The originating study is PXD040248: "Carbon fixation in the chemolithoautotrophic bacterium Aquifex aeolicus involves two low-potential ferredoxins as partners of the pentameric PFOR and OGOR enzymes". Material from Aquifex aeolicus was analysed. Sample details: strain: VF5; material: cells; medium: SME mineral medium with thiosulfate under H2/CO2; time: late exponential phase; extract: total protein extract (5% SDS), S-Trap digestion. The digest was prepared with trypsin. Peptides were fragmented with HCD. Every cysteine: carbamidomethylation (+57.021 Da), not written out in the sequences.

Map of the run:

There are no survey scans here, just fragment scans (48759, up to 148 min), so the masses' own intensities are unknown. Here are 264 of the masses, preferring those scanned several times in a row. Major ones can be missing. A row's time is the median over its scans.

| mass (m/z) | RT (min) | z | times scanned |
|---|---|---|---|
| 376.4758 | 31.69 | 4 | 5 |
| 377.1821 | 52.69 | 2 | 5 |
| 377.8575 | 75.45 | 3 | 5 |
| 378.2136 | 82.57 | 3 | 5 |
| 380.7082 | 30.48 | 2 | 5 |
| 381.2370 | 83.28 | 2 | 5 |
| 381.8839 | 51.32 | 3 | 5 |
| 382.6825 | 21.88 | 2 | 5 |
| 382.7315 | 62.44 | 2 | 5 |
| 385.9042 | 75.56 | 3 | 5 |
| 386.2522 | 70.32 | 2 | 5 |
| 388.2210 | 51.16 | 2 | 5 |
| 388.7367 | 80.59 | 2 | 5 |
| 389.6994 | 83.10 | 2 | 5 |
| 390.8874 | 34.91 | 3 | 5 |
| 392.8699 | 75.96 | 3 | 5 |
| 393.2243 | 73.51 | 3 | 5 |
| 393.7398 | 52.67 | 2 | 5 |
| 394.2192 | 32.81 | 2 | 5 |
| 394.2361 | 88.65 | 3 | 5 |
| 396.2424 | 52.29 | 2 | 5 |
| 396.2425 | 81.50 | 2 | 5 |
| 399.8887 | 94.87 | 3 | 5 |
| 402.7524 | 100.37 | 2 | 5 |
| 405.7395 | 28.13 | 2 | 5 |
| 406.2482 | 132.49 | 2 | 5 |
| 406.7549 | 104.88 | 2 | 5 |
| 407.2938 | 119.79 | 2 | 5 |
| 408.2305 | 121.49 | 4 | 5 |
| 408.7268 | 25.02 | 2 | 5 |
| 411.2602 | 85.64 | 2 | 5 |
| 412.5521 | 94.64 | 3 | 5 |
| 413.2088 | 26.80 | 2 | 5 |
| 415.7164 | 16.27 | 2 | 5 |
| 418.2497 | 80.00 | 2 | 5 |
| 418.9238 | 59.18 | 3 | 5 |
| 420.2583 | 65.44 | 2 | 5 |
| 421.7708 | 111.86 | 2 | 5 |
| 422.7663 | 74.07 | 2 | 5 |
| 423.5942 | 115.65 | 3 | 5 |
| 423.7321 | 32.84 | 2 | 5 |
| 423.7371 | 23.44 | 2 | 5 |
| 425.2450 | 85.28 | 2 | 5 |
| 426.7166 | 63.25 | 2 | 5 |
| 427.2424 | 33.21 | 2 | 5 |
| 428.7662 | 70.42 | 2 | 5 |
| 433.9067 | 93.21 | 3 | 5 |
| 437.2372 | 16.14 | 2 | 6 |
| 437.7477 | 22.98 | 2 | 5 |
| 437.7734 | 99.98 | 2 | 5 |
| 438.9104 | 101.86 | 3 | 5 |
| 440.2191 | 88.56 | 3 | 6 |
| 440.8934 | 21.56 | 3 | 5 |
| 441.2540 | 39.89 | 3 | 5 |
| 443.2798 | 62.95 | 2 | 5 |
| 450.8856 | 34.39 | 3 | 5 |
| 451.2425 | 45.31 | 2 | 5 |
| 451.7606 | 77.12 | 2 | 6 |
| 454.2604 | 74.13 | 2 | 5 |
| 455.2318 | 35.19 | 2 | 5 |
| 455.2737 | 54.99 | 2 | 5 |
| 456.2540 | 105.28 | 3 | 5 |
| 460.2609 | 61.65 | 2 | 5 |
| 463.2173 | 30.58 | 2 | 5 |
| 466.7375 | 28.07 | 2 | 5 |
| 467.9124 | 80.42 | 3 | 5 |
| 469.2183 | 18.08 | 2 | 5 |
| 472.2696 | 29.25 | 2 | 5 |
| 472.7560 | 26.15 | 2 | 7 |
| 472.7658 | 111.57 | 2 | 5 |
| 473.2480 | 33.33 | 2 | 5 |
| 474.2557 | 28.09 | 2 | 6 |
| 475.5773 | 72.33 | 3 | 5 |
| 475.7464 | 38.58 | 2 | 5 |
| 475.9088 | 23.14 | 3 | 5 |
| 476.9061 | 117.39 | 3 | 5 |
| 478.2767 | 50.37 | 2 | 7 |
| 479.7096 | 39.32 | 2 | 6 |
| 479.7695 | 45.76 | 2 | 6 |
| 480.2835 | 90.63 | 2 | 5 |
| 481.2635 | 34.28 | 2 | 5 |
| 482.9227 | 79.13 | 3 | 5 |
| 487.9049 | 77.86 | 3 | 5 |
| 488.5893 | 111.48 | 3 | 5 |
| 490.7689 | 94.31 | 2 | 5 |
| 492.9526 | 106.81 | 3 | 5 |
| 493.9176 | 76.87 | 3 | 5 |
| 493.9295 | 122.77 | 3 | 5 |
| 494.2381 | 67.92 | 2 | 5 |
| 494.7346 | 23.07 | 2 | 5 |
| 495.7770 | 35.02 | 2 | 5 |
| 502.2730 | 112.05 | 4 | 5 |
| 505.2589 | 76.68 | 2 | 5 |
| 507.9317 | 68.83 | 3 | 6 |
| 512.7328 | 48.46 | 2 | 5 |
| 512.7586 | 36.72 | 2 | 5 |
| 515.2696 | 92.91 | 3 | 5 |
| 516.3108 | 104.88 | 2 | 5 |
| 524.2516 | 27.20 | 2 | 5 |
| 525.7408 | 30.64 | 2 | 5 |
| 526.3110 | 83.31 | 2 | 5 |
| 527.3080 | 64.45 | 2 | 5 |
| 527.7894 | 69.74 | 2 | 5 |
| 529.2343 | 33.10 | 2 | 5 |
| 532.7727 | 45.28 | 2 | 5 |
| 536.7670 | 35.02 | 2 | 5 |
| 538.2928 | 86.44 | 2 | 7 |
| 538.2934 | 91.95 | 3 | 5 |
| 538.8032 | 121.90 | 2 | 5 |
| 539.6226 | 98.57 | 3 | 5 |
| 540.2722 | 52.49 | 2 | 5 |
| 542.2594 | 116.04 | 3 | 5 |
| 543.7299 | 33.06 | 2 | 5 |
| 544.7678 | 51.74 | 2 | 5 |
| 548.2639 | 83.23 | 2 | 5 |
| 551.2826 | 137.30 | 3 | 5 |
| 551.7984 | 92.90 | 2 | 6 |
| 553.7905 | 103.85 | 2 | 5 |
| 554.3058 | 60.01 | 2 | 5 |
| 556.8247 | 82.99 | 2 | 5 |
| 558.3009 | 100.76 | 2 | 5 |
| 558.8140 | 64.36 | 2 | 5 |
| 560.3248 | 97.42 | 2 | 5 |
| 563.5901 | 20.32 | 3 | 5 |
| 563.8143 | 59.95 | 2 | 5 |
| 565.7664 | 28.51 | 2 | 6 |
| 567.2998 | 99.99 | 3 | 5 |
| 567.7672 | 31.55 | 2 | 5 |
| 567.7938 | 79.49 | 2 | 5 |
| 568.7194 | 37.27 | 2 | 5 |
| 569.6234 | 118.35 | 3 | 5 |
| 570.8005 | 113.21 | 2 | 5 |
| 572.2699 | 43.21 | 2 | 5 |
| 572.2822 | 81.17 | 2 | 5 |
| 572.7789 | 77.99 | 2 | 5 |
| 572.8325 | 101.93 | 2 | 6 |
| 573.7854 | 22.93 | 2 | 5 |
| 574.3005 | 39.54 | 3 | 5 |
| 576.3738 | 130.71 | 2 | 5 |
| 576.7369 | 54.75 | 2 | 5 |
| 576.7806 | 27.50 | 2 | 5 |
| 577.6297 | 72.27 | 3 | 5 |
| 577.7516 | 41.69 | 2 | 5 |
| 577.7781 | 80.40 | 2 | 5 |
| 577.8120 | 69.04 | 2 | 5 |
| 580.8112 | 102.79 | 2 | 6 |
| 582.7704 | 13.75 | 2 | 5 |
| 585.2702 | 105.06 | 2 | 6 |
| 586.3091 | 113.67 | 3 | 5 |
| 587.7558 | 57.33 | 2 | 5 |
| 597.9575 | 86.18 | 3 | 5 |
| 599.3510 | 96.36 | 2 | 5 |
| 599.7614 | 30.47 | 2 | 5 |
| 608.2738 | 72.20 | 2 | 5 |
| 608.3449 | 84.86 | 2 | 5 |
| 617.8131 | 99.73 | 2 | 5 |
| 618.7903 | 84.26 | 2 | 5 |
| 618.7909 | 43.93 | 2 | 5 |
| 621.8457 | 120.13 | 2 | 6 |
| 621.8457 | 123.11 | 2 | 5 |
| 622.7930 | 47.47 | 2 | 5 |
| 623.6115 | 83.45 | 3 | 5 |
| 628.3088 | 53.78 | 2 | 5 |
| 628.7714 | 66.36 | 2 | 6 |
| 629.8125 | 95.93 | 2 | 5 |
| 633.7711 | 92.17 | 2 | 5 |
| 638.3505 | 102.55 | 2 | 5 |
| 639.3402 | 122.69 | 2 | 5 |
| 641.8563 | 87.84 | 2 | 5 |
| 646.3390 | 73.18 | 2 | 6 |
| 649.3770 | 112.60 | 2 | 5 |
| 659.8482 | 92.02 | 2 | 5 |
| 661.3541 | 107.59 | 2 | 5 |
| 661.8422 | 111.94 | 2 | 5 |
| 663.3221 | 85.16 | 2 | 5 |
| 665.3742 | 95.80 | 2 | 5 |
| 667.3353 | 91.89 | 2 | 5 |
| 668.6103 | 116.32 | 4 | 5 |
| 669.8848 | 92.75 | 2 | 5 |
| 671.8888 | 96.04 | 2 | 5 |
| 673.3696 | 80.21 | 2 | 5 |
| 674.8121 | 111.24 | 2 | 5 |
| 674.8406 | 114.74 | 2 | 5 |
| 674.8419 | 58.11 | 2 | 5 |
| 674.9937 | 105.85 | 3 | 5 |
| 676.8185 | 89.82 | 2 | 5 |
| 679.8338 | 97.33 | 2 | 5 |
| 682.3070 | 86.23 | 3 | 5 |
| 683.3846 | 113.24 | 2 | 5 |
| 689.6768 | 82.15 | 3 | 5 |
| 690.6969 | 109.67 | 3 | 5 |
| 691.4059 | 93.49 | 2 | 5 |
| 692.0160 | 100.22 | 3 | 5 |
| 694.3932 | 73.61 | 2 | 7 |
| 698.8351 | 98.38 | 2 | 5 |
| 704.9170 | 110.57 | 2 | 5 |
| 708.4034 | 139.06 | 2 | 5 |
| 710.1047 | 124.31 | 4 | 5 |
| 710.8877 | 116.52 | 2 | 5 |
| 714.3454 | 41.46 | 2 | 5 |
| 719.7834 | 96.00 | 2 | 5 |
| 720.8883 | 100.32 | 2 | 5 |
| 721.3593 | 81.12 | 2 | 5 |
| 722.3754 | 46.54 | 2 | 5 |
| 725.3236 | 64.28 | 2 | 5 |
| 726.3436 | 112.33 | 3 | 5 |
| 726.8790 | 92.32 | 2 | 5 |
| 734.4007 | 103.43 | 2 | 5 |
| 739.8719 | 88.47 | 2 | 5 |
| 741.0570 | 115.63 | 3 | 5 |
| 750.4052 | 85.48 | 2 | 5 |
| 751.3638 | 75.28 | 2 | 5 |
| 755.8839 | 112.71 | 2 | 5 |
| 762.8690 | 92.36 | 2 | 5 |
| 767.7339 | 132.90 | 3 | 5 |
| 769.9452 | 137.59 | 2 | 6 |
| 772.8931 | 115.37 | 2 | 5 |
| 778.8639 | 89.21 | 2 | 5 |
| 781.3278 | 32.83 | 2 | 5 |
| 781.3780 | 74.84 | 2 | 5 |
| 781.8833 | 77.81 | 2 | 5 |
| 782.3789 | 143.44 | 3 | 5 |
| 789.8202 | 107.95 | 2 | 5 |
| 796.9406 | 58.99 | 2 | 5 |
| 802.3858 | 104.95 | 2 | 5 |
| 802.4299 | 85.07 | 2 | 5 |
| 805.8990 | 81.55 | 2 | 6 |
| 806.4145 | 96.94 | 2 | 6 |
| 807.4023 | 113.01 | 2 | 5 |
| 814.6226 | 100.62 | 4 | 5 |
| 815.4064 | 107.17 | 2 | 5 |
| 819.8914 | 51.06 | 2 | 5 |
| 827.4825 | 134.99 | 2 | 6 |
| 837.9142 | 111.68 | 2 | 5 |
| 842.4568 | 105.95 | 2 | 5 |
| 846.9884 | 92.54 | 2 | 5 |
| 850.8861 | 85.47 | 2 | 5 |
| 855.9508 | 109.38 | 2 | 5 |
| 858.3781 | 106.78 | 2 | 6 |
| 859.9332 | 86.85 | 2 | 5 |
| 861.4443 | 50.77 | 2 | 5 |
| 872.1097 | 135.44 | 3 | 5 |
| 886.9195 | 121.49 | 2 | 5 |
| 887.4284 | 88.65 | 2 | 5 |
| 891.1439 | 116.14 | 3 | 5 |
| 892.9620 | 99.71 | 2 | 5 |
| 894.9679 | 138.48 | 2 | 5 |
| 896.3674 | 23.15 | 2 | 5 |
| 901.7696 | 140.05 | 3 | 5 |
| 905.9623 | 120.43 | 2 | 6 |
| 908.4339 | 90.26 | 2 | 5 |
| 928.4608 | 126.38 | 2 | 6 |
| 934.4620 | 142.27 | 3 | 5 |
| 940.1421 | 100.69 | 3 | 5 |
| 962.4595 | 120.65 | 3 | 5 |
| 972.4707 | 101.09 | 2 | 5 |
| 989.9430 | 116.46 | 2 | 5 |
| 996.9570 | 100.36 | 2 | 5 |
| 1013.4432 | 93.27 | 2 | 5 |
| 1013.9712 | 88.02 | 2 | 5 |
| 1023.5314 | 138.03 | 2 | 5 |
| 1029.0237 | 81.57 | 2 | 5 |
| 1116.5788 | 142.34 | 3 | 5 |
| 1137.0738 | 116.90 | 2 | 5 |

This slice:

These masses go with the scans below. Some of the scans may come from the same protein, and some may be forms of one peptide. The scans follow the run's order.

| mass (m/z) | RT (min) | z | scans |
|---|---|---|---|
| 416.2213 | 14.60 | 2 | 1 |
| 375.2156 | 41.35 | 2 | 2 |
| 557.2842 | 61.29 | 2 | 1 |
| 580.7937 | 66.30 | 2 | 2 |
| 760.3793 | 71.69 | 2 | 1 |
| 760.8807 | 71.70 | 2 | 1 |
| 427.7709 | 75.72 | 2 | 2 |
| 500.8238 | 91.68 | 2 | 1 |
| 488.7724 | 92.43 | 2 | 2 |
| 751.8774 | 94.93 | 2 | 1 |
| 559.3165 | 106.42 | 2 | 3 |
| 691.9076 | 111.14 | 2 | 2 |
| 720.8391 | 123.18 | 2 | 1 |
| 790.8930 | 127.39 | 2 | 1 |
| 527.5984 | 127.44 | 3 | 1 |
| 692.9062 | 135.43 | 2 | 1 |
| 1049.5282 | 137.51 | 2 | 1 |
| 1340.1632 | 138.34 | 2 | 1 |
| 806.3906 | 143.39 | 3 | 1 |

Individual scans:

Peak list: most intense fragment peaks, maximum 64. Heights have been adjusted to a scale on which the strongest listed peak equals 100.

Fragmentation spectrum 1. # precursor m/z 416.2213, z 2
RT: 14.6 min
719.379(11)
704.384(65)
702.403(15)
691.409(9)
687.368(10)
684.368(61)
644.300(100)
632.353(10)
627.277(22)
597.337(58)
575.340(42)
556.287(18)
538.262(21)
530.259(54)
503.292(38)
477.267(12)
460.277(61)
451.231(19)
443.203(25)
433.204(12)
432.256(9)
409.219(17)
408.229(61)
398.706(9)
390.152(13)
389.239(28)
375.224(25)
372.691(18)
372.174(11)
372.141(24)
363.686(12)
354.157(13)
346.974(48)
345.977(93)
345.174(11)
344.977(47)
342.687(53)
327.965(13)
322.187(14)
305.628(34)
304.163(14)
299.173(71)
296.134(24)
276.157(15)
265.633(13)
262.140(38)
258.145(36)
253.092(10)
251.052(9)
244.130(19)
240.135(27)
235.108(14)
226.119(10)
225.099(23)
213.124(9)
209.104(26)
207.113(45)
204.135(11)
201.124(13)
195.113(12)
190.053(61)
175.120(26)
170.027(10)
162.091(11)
Proposed peptide: FSHALEK
Conf.: almost certain, 99%
Labelled peaks:
207.113: a2+
235.108: b2+
258.145: y2-H2O+
276.157: y2+
296.134: internal SHA
299.173: y5++
322.187: internal HAL
342.687: y6++
354.157: b3-H2O+
389.239: y3+
409.219: internal SHAL
443.203: b4+
451.231: internal HALE
460.277: y4+
556.287: b5+
597.337: y5+
684.368: y6+
Probably co-isolated: KESILDK (2+, m/z 416.74): y2+ 262.140, b3+ 345.174, y3+ 375.224, y5+ 575.340, y6+ 704.384

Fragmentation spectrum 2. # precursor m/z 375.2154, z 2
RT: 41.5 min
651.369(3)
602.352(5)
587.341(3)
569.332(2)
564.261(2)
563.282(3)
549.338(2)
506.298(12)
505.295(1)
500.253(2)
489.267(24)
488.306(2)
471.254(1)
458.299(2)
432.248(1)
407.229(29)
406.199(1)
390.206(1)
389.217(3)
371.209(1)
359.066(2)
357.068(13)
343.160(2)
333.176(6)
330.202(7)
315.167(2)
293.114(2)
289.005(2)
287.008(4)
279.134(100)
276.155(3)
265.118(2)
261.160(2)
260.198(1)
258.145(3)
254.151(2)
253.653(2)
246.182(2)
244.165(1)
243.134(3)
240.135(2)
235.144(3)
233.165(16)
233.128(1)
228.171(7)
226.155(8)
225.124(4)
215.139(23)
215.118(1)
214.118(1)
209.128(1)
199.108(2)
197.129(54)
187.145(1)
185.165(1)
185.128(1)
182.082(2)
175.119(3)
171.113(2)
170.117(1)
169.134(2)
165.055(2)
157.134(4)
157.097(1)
Proposed peptide: FIGVGEK
Conf.: highly likely, 90%
Labelled peaks:
233.165: a2+
258.145: y2-H2O+
261.160: b2+
276.155: y2+
315.167: y3-H2O+
333.176: y3+
432.248: y4+
471.254: y5-H2O+
489.267: y5+
602.352: y6+

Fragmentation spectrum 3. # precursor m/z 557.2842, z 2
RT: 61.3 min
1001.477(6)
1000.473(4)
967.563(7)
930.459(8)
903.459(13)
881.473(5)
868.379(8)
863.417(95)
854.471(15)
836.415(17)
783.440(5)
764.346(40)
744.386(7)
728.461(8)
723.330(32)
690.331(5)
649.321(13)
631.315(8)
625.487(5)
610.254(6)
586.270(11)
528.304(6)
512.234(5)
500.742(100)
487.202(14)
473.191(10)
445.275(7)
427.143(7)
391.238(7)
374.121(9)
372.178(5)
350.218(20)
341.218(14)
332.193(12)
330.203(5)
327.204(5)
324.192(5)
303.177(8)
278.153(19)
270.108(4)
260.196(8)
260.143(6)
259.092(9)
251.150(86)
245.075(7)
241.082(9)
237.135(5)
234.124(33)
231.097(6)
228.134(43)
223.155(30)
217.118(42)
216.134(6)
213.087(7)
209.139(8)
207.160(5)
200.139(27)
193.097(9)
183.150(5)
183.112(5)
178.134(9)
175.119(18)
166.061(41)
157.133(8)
Proposed peptide: LHVDEELMK
Conf.: almost certain, 99%
Labelled peaks:
209.139: internal HV-CO
223.155: a2+
231.097: internal EE-CO
237.135: internal HV
241.082: internal EE-H2O
245.075: internal DE
251.150: b2+
259.092: internal EE
260.143: y2-H2O+
278.153: y2+
350.218: b3+
372.178: internal EEL
374.121: internal DEE
391.238: y3+
473.191: internal VDEE
487.202: internal DEEL
500.742: y8++
631.315: y5-H2O+
649.321: y5+
723.330: b6+
764.346: y6+
836.415: b7+
863.417: y7+
1000.473: y8+

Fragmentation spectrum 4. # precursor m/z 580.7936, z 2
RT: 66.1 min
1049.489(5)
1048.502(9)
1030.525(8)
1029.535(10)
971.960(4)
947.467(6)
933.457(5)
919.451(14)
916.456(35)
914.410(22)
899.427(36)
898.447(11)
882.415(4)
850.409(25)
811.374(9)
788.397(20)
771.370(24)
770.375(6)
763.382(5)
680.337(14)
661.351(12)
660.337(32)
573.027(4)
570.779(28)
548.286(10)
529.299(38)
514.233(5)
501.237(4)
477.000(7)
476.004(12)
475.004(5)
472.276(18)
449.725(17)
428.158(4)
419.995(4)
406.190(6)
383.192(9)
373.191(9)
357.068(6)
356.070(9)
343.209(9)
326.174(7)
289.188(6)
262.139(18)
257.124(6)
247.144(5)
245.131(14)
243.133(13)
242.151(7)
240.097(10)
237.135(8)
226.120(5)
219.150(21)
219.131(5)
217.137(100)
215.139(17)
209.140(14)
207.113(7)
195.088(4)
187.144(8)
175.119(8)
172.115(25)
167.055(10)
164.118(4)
Proposed peptide: MIQQMGPLDK
Conf.: almost certain, 99%
Labelled peaks:
217.137: a2+
242.151: internal IQ
245.131: b2+
257.124: internal QQ
262.139: y2+
373.191: b3+
383.192: internal GPLD
449.725: y8-H2O++
472.276: y4+
529.299: y5+
660.337: y6+
771.370: y7-NH3+
788.397: y7+
882.415: b8-NH3+
898.447: y8-H2O+
899.427: y8-NH3+
916.456: y8+
1029.535: y9+

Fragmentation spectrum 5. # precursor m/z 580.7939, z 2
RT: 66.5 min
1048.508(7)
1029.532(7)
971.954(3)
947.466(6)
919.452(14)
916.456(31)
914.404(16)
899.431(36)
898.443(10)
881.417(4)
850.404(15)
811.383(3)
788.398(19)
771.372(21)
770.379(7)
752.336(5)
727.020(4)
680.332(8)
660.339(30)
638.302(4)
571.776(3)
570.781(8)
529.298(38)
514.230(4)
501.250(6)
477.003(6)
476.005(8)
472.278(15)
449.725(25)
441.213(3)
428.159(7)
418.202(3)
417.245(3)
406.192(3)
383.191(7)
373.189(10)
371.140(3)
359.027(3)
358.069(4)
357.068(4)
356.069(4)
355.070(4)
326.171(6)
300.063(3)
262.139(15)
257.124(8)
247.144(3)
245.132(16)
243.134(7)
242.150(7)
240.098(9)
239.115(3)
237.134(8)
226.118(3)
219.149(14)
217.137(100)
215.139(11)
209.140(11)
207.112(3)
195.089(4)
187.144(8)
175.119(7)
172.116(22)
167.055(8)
Same precursor as scan 4 and at about the same time. The peaks in common include scan 4's b3+, y2+, y4+, y5+, y6+, y7+, y8+ and y9+.
Proposed peptide: MIQQMGPLDK
Conf.: almost certain, 99%
Labelled peaks:
217.137: a2+
242.150: internal IQ
245.132: b2+
257.124: internal QQ
262.139: y2+
326.171: internal PLD
373.189: b3+
383.191: internal GPLD
449.725: y8-H2O++
472.278: y4+
501.250: b4+
529.298: y5+
660.339: y6+
770.379: y7-H2O+
771.372: y7-NH3+
788.398: y7+
898.443: y8-H2O+
916.456: y8+
1029.532: y9+

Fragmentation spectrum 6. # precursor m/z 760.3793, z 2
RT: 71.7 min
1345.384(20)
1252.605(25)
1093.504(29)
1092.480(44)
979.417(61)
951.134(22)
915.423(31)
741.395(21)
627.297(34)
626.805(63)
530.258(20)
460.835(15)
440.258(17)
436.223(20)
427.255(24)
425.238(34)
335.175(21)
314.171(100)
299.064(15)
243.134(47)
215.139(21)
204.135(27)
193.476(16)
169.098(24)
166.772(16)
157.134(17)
Proposed peptide: IEAIINSM(ox)TPEER picked at isotope +1
Conf.: highly likely, 90%
Labelled peaks:
215.139: a2+
243.134: b2+
314.171: b3+
427.255: b4+
530.258: y4+
979.417: y8+

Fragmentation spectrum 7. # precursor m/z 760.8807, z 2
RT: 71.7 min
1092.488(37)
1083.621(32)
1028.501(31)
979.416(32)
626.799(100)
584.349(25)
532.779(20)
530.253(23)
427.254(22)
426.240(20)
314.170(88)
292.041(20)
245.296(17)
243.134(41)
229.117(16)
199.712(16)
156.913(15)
Proposed peptide: IEAIINSM(ox)TPEER picked at isotope +2
Conf.: highly likely, 90%
Labelled peaks:
243.134: b2+
314.170: b3+
427.254: b4+
530.253: y4+
979.416: y8+
1028.501: y9-CH4SO+
1092.488: y9+

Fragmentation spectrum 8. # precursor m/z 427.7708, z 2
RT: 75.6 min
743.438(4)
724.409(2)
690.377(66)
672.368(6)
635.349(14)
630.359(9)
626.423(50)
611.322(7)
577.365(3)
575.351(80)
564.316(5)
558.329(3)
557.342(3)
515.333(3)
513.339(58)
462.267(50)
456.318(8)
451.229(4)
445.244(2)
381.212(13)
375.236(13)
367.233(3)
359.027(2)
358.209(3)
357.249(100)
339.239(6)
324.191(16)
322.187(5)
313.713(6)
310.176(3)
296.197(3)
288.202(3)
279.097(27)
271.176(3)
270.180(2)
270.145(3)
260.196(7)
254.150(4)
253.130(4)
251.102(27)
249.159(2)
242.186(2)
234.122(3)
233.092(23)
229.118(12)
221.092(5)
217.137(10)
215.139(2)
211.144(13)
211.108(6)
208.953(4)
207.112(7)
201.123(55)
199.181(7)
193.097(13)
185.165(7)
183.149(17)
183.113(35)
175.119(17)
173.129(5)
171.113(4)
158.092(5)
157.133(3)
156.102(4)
Proposed peptide: EVLGVPIK
Conf.: almost certain, 99%
Labelled peaks:
201.123: a2+
211.108: b2-H2O+
229.118: b2+
242.186: y2-H2O+
254.150: internal GVP
260.196: y2+
270.180: internal VLG
313.713: y6++
324.191: b3-H2O+
339.239: y3-H2O+
357.249: y3+
367.233: internal LGVP
381.212: b4-H2O+
456.318: y4+
513.339: y5+
626.423: y6+
Probably co-isolated: YDLSSLR (2+, m/z 427.22): y1+ 175.119, b2+ 279.097, y2+ 288.202, y3+ 375.236, y4+ 462.267, y5+ 575.351, y6+ 690.377

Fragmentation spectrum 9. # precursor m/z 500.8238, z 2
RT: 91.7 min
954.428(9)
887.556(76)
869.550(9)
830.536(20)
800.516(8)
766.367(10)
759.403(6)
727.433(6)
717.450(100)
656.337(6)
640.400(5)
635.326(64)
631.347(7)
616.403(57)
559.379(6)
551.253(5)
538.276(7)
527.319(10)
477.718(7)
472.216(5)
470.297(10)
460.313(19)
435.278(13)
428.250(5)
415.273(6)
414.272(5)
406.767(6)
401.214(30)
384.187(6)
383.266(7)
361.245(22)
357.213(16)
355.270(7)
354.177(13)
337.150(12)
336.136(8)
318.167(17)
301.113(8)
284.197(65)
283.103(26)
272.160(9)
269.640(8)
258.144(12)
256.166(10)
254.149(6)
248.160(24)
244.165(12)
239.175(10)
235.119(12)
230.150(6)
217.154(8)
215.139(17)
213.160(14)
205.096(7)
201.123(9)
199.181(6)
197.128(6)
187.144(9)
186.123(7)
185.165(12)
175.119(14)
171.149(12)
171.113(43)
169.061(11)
Proposed peptide: LGLTGVVITK
Conf.: almost certain, 99%
Labelled peaks:
171.113: b2+
185.165: internal VI-CO
187.144: internal LT-CO
197.128: internal LT-H2O
213.160: internal VI
215.139: internal LT
230.150: y2-H2O+
248.160: y2+
254.149: internal GLT-H2O
256.166: internal GVV
258.144: internal TGV
272.160: internal GLT
284.197: b3+
357.213: internal TGVV
361.245: y3+
406.767: y8-H2O++
435.278: y9-H2O++
460.313: y4+
559.379: y5+
616.403: y6+
640.400: b7+
717.450: y7+
830.536: y8+
869.550: y9-H2O+
887.556: y9+

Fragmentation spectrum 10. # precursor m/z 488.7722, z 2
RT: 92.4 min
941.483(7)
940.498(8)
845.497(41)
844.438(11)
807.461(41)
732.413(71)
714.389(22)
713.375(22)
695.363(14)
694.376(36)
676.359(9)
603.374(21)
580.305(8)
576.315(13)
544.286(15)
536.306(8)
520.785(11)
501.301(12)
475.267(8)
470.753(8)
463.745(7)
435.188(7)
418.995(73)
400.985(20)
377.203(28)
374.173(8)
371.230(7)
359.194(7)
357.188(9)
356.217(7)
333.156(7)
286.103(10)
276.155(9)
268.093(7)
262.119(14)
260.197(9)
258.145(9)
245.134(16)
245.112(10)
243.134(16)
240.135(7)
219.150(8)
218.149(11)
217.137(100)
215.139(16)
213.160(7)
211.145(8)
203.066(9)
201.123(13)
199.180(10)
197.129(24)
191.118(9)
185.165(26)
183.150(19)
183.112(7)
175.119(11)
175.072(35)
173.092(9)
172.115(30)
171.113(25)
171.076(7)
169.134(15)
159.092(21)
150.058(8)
Proposed peptide: MLELLTEK
Conf.: almost certain, 99%
Labelled peaks:
217.137: a2+
245.134: b2+
258.145: y2-H2O+
276.155: y2+
356.217: internal LEL
359.194: y3-H2O+
374.173: b3+
377.203: y3+
603.374: y5+
732.413: y6+
845.497: y7+
Probably co-isolated: DSTAFNIHTAWAK (3+, m/z 487.91): b2+ 203.066, y2+ 218.149, y4+ 475.267, y5+ 576.315, y6+ 713.375, y8+ 940.498

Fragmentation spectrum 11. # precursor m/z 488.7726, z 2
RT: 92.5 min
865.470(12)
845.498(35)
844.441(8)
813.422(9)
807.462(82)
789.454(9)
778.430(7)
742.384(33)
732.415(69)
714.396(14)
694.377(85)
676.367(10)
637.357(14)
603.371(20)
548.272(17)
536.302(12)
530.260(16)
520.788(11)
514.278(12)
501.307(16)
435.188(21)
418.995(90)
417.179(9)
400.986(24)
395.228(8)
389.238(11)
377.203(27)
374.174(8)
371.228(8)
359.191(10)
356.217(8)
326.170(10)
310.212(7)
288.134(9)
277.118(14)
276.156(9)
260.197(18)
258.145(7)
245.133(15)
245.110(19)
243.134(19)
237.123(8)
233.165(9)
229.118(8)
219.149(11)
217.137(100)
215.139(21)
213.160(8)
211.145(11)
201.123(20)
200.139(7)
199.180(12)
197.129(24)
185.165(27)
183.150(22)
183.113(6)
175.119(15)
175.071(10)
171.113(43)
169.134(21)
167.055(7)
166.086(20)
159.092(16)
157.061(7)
Same precursor as scan 10 and at about the same time. Recurring here: scan 10's b2+, b3+, y2+, y3+, y5+, y6+ and y7+.
Proposed peptide: MLELLTEK
Conf.: almost certain, 99%
Labelled peaks:
217.137: a2+
245.133: b2+
258.145: y2-H2O+
276.156: y2+
356.217: internal LEL
359.191: y3-H2O+
374.174: b3+
377.203: y3+
603.371: y5+
732.415: y6+
845.498: y7+

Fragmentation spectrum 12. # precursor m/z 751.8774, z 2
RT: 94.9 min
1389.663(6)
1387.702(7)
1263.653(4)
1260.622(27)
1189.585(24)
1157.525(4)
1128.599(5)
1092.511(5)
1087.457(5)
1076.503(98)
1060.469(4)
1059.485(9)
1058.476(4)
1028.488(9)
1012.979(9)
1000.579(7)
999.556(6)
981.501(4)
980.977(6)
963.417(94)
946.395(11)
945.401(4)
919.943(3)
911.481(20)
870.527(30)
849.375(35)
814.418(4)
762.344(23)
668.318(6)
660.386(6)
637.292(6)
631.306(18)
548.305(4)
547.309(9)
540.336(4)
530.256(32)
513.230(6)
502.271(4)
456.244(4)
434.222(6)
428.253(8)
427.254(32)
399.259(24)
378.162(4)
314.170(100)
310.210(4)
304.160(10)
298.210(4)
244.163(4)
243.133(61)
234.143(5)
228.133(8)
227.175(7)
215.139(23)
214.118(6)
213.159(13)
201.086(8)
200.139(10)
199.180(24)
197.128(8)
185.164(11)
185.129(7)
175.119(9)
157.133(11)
Proposed peptide: IEAIINSMTPEER
Conf.: almost certain, 99%
Labelled peaks:
157.133: internal AI-CO
175.119: y1+
185.129: internal AI
199.180: internal II-CO
200.139: internal IN-CO
201.086: internal EA
215.139: a2+
227.175: internal II
228.133: internal IN
243.133: b2+
298.210: internal AII
304.160: y2+
314.170: b3+
399.259: a4+
427.254: b4+
428.253: internal IINS
513.230: y4-NH3+
530.256: y4+
540.336: b5+
631.306: y5+
762.344: y6+
849.375: y7+
945.401: y8-H2O+
946.395: y8-NH3+
963.417: y8+
1076.503: y9+
1189.585: y10+
1260.622: y11+
1389.663: y12+

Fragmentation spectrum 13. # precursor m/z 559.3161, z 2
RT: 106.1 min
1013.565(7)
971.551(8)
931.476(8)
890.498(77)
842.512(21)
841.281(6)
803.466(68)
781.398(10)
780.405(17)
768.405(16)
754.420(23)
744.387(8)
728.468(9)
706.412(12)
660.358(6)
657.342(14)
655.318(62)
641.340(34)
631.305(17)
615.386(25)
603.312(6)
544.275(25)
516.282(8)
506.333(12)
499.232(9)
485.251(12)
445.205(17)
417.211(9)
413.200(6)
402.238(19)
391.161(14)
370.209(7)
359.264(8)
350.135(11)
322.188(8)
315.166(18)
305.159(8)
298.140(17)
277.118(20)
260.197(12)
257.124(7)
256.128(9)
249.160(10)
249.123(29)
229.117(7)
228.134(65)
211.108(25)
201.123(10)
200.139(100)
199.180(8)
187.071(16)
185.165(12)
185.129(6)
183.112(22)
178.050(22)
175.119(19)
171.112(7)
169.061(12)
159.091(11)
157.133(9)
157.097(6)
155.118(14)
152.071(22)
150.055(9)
Proposed peptide: NLSPAEFVIK
Conf.: almost certain, 99%
Labelled peaks:
200.139: a2+
211.108: b2-NH3+
228.134: b2+
256.128: internal SPA
260.197: y2+
298.140: b3-NH3+
315.166: b3+
359.264: y3+
402.238: y7++
445.205: internal PAEF
506.333: y4+
544.275: internal PAEFV
706.412: y6+
803.466: y7+
890.498: y8+

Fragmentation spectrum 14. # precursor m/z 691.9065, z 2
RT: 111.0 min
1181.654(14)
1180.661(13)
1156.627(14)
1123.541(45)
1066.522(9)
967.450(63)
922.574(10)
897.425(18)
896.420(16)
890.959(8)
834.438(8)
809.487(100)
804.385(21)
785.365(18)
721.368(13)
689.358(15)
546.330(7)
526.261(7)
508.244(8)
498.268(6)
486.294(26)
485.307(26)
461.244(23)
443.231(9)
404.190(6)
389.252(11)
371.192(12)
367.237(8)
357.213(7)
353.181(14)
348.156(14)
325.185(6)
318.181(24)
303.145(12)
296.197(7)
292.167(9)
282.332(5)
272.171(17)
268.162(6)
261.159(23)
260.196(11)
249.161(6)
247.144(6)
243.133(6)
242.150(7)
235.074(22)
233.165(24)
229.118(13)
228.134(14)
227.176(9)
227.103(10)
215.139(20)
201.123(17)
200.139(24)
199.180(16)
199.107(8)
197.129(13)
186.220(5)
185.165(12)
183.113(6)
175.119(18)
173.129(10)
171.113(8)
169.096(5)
Proposed peptide: LLSM(ox)IPGVAPQLK
Conf.: highly likely, 90%
Labelled peaks:
199.180: a2+
227.176: b2+
228.134: internal GVA
260.196: y2+
296.197: b3-H2O+
325.185: internal PGVA
348.156: internal LSM(ox)
443.231: b4-H2O+
461.244: b4+
485.307: y4+
809.487: y8+
922.574: y9+
1156.627: y11+

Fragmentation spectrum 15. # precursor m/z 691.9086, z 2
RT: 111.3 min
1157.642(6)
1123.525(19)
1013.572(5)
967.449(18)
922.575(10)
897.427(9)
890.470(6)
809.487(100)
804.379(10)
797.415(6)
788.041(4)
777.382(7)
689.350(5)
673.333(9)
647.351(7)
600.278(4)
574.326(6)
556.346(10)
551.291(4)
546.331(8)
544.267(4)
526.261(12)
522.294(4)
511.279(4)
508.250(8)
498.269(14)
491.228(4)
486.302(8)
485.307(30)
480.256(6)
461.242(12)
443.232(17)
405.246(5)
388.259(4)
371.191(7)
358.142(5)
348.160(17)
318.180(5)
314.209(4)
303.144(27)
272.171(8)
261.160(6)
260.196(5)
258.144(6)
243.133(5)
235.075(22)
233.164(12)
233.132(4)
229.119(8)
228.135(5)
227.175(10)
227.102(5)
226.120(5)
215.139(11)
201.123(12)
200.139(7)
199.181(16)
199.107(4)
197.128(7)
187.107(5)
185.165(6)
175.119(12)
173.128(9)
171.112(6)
The same precursor as scan 14 and at about the same time. The peaks in common include scan 14's b2+, b4+, y2+, y4+, y8+ and y9+.
Proposed peptide: LLSM(ox)IPGVAPQLK
Conf.: almost certain, 99%
Labelled peaks:
199.181: a2+
227.175: b2+
228.135: internal GVA
260.196: y2+
314.209: b3+
348.160: internal LSM(ox)
388.259: y3+
405.246: y8++
443.232: b4-H2O+
461.242: b4+
485.307: y4+
546.331: a5+
556.346: y5+
574.326: b5+
809.487: y8+
922.575: y9+

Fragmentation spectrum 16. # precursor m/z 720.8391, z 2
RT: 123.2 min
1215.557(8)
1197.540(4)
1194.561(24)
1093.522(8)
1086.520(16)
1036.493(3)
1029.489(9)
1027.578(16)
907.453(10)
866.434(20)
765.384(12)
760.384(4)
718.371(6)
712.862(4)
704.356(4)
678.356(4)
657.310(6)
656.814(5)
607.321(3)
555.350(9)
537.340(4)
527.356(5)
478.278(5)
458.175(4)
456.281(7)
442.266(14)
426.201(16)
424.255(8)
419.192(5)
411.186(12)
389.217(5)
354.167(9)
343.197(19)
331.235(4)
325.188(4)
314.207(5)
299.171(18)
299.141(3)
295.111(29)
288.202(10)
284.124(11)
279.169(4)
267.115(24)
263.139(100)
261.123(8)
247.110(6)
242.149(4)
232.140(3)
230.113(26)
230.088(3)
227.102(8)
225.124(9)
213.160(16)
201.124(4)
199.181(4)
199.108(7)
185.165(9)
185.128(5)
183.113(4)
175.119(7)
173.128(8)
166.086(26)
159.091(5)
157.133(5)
Proposed peptide: VM(ox)TGEFDLEDLR
Conf.: highly likely, 90%
Labelled peaks:
175.119: y1+
183.113: b2-CH4SO+
247.110: b2+
288.202: y2+
760.384: y6+
907.453: y7+
1036.493: y8+
1093.522: y9+
1194.561: y10+

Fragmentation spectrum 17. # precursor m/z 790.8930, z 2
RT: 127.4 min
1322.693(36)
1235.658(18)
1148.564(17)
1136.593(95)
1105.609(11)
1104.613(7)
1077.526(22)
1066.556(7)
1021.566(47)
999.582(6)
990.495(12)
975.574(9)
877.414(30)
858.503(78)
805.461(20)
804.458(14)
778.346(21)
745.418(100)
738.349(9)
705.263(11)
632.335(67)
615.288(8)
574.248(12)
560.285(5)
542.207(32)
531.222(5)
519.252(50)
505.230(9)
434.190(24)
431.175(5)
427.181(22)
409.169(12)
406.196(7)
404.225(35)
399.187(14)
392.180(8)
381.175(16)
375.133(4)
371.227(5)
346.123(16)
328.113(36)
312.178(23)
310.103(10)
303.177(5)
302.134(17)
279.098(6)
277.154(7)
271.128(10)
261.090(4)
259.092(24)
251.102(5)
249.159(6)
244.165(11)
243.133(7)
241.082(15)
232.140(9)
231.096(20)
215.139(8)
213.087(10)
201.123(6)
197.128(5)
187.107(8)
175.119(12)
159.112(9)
Proposed peptide: EESVDYLLLDTAGR
Conf.: almost certain, 99%
Labelled peaks:
159.112: internal SV-CO
175.119: y1+
187.107: internal SV
231.096: a2+
232.140: y2+
241.082: b2-H2O+
249.159: internal YL-CO
251.102: internal DY-CO
259.092: b2+
277.154: internal YL
279.098: internal DY
302.134: internal SVD
303.177: y3+
328.113: b3-H2O+
346.123: b3+
392.180: internal DYL
404.225: y4+
427.181: b4-H2O+
431.175: internal ESVD
519.252: y5+
542.207: b5-H2O+
560.285: y10-NH3++
632.335: y6+
745.418: y7+
858.503: y8+
1021.566: y9+
1136.593: y10+
1235.658: y11+
1322.693: y12+

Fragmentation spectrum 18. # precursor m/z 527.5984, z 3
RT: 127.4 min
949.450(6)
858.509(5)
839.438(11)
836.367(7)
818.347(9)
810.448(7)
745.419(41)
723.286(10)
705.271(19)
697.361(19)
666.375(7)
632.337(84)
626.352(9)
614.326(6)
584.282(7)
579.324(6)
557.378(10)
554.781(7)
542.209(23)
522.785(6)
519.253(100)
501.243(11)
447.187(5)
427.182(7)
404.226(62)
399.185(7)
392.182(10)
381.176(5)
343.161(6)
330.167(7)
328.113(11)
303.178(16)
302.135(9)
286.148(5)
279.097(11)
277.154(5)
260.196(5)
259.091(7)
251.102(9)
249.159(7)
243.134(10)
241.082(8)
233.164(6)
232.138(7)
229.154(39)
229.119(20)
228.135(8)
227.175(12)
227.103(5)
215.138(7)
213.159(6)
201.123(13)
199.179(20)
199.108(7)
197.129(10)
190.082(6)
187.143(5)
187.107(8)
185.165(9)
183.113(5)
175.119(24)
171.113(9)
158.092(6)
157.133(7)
Same neutral mass as scan 17, at another charge and at about the same time. The peaks in common include scan 17's y1+, y2+, y3+, y4+, y5+, y6+, y7+ and y8+.
Proposed peptide: EESVDYLLLDTAGR
Conf.: almost certain, 99%
Labelled peaks:
158.092: y1-NH3+
175.119: y1+
187.107: internal SV
199.179: internal LL-CO
201.123: internal LD-CO
227.175: internal LL
229.119: internal LD
232.138: y2+
241.082: b2-H2O+
249.159: internal YL-CO
251.102: internal DY-CO
259.091: b2+
277.154: internal YL
279.097: internal DY
286.148: y3-NH3+
302.135: internal SVD
303.178: y3+
328.113: b3-H2O+
330.167: internal LDT
392.182: internal DYL
404.226: y4+
427.182: b4-H2O+
501.243: y5-H2O+
519.253: y5+
542.209: b5-H2O+
614.326: y6-H2O+
632.337: y6+
705.271: b6-H2O+
723.286: b6+
745.419: y7+
818.347: b7-H2O+
836.367: b7+
858.509: y8+
949.450: b8+

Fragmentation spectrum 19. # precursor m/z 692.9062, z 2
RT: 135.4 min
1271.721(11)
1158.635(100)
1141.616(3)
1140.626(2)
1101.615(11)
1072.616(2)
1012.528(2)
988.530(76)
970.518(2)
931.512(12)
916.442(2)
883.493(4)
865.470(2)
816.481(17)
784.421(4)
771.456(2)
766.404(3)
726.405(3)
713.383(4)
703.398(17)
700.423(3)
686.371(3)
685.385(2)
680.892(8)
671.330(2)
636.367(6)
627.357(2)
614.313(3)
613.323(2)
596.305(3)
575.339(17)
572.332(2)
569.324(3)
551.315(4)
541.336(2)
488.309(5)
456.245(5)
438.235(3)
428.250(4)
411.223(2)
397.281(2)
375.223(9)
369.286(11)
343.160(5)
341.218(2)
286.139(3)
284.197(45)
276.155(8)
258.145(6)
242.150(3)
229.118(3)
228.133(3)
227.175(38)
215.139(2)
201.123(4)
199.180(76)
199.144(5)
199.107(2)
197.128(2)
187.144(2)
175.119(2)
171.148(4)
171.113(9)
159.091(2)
Proposed peptide: ILGLGDIQSLVEK
Conf.: almost certain, 99%
Labelled peaks:
171.113: internal LG
199.180: a2+
201.123: internal SL
227.175: b2+
228.133: internal GLG
229.118: internal DI
242.150: internal IQ
258.145: y2-H2O+
276.155: y2+
284.197: b3+
286.139: internal LGD
341.218: internal LGLG
343.160: internal GLGD
369.286: a4+
375.223: y3+
397.281: b4+
428.250: internal QSLV
488.309: y4+
541.336: a6+
551.315: y10++
569.324: b6+
575.339: y5+
627.357: y12-H2O++
636.367: y12++
685.385: y6-H2O+
686.371: y6-NH3+
703.398: y6+
816.481: y7+
931.512: y8+
970.518: y9-H2O+
988.530: y9+
1101.615: y10+
1140.626: y11-H2O+
1141.616: y11-NH3+
1158.635: y11+
1271.721: y12+

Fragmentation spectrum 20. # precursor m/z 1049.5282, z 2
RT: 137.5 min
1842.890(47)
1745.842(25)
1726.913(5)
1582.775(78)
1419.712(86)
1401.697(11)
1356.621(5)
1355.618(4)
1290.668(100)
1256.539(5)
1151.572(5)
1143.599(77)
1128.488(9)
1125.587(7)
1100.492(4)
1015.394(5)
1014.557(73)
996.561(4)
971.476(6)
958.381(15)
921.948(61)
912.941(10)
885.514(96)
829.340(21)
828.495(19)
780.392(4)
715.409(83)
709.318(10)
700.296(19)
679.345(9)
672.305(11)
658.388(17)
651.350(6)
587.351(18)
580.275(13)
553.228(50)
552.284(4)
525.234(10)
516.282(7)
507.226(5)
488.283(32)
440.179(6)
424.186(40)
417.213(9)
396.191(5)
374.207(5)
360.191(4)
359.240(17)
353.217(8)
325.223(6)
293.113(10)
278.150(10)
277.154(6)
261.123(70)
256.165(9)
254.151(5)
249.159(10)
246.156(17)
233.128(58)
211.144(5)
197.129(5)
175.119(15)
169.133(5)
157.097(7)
Proposed peptide: VGVPYYEFEEGLGAVEIAR
Conf.: almost certain, 99%
Labelled peaks:
157.097: b2+
169.133: internal VP-CO
175.119: y1+
197.129: internal VP
233.128: internal PY-CO
246.156: y2+
254.151: internal GVP
256.165: b3+
261.123: internal PY
293.113: internal YE
325.223: a4+
353.217: b4+
359.240: y3+
360.191: internal VPY
417.213: internal GVPY
424.186: internal PYY
440.179: internal YEF
488.283: y4+
516.282: b5+
553.228: internal PYYE
587.351: y5+
651.350: a6+
658.388: y6+
679.345: b6+
700.296: internal PYYEF
715.409: y7+
828.495: y8+
829.340: internal PYYEFE
885.514: y9+
912.941: y16-H2O++
921.948: y16++
971.476: y17++
1014.557: y10+
1125.587: y11-H2O+
1143.599: y11+
1290.668: y12+
1401.697: y13-H2O+
1419.712: y13+
1582.775: y14+
1745.842: y15+
1842.890: y16+

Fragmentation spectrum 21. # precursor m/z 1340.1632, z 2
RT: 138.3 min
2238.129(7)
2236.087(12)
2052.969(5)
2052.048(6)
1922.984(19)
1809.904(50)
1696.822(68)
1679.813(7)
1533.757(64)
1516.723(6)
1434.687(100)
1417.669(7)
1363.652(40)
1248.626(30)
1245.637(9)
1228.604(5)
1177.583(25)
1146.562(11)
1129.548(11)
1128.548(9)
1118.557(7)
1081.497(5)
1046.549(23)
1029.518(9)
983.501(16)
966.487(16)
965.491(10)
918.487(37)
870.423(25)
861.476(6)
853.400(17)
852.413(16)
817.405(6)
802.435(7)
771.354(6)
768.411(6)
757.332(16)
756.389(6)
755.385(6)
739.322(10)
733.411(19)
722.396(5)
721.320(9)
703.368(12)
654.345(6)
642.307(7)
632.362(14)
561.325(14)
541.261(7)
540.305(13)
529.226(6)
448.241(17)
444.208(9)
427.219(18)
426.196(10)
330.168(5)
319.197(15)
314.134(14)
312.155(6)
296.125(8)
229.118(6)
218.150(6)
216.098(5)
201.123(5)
Proposed peptide: EVTNPSEILYVADAMQGQTALETAK
Conf.: almost certain, 99%
Labelled peaks:
201.123: a2+
216.098: internal TN
218.150: y2+
229.118: b2+
296.125: internal PSE-H2O
312.155: b3-H2O+
314.134: internal PSE
319.197: y3+
330.168: b3+
426.196: b4-H2O+
427.219: internal PSEI
444.208: b4+
448.241: y4+
540.305: internal PSEIL
541.261: b5+
561.325: y5+
632.362: y6+
703.368: internal PSEILY
733.411: y7+
739.322: b7-H2O+
757.332: b7+
852.413: b8-H2O+
853.400: b8-NH3+
861.476: y8+
870.423: b8+
918.487: y9+
965.491: b9-H2O+
966.487: b9-NH3+
983.501: b9+
1029.518: y10-NH3+
1046.549: y10+
1118.557: y21++
1128.548: b10-H2O+
1129.548: b10-NH3+
1146.562: b10+
1177.583: y11+
1228.604: b11-NH3+
1245.637: b11+
1248.626: y12+
1363.652: y13+
1417.669: y14-NH3+
1434.687: y14+
1516.723: y15-NH3+
1533.757: y15+
1679.813: y16-NH3+
1696.822: y16+
1809.904: y17+
1922.984: y18+
2052.048: y19+

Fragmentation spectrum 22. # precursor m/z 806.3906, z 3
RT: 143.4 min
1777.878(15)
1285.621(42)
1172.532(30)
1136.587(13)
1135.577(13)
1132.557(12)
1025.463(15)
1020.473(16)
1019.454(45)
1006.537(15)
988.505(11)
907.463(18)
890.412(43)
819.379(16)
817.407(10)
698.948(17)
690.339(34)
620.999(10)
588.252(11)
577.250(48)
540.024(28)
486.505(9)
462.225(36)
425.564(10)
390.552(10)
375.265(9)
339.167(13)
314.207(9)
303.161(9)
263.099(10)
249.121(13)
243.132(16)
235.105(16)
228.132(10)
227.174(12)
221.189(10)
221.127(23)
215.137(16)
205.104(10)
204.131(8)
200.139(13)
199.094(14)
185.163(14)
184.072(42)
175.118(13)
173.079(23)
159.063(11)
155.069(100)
Proposed peptide: unidentified

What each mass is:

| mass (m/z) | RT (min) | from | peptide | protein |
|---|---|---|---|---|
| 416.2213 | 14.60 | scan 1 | FSHALEK | ffh |
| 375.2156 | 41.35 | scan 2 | FIGVGEK | ffh |
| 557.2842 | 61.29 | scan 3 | LHVDEELMK | ffh |
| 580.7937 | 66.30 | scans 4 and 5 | MIQQMGPLDK | ffh |
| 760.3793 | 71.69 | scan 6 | IEAIINSM(ox)TPEER picked at isotope +1 | ffh |
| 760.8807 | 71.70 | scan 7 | IEAIINSM(ox)TPEER picked at isotope +2 | ffh |
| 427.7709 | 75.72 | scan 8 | EVLGVPIK | ffh |
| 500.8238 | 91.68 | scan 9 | LGLTGVVITK | ffh |
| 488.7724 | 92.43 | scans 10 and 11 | MLELLTEK | ffh |
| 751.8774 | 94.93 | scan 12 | IEAIINSMTPEER | ffh |
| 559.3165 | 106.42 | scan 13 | NLSPAEFVIK | ffh |
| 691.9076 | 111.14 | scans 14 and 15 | LLSM(ox)IPGVAPQLK | ffh |
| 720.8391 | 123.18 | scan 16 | VM(ox)TGEFDLEDLR | ffh |
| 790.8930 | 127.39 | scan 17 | EESVDYLLLDTAGR | ffh |
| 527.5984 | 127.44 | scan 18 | EESVDYLLLDTAGR | ffh |
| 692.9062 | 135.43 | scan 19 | ILGLGDIQSLVEK | ffh |
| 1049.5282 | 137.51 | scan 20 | VGVPYYEFEEGLGAVEIAR | ffh |
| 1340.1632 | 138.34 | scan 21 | EVTNPSEILYVADAMQGQTALETAK | ffh |
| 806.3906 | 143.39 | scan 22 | unassigned | - |

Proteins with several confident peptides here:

- Scans 1, 2, 3, 4, 5, 6, 7, 8, 9, 10, 11, 12, 13, 14, 15, 16, 17, 18, 19, 20 and 21: 15 peptides of Signal recognition particle protein (ffh, O67615). These scans cover residues 1-15, 67-76, 149-167, 175-197, 204-228, 234-243, 258-272, 288-300, 317-328, 333-355 and 367-379 of its 454 residues.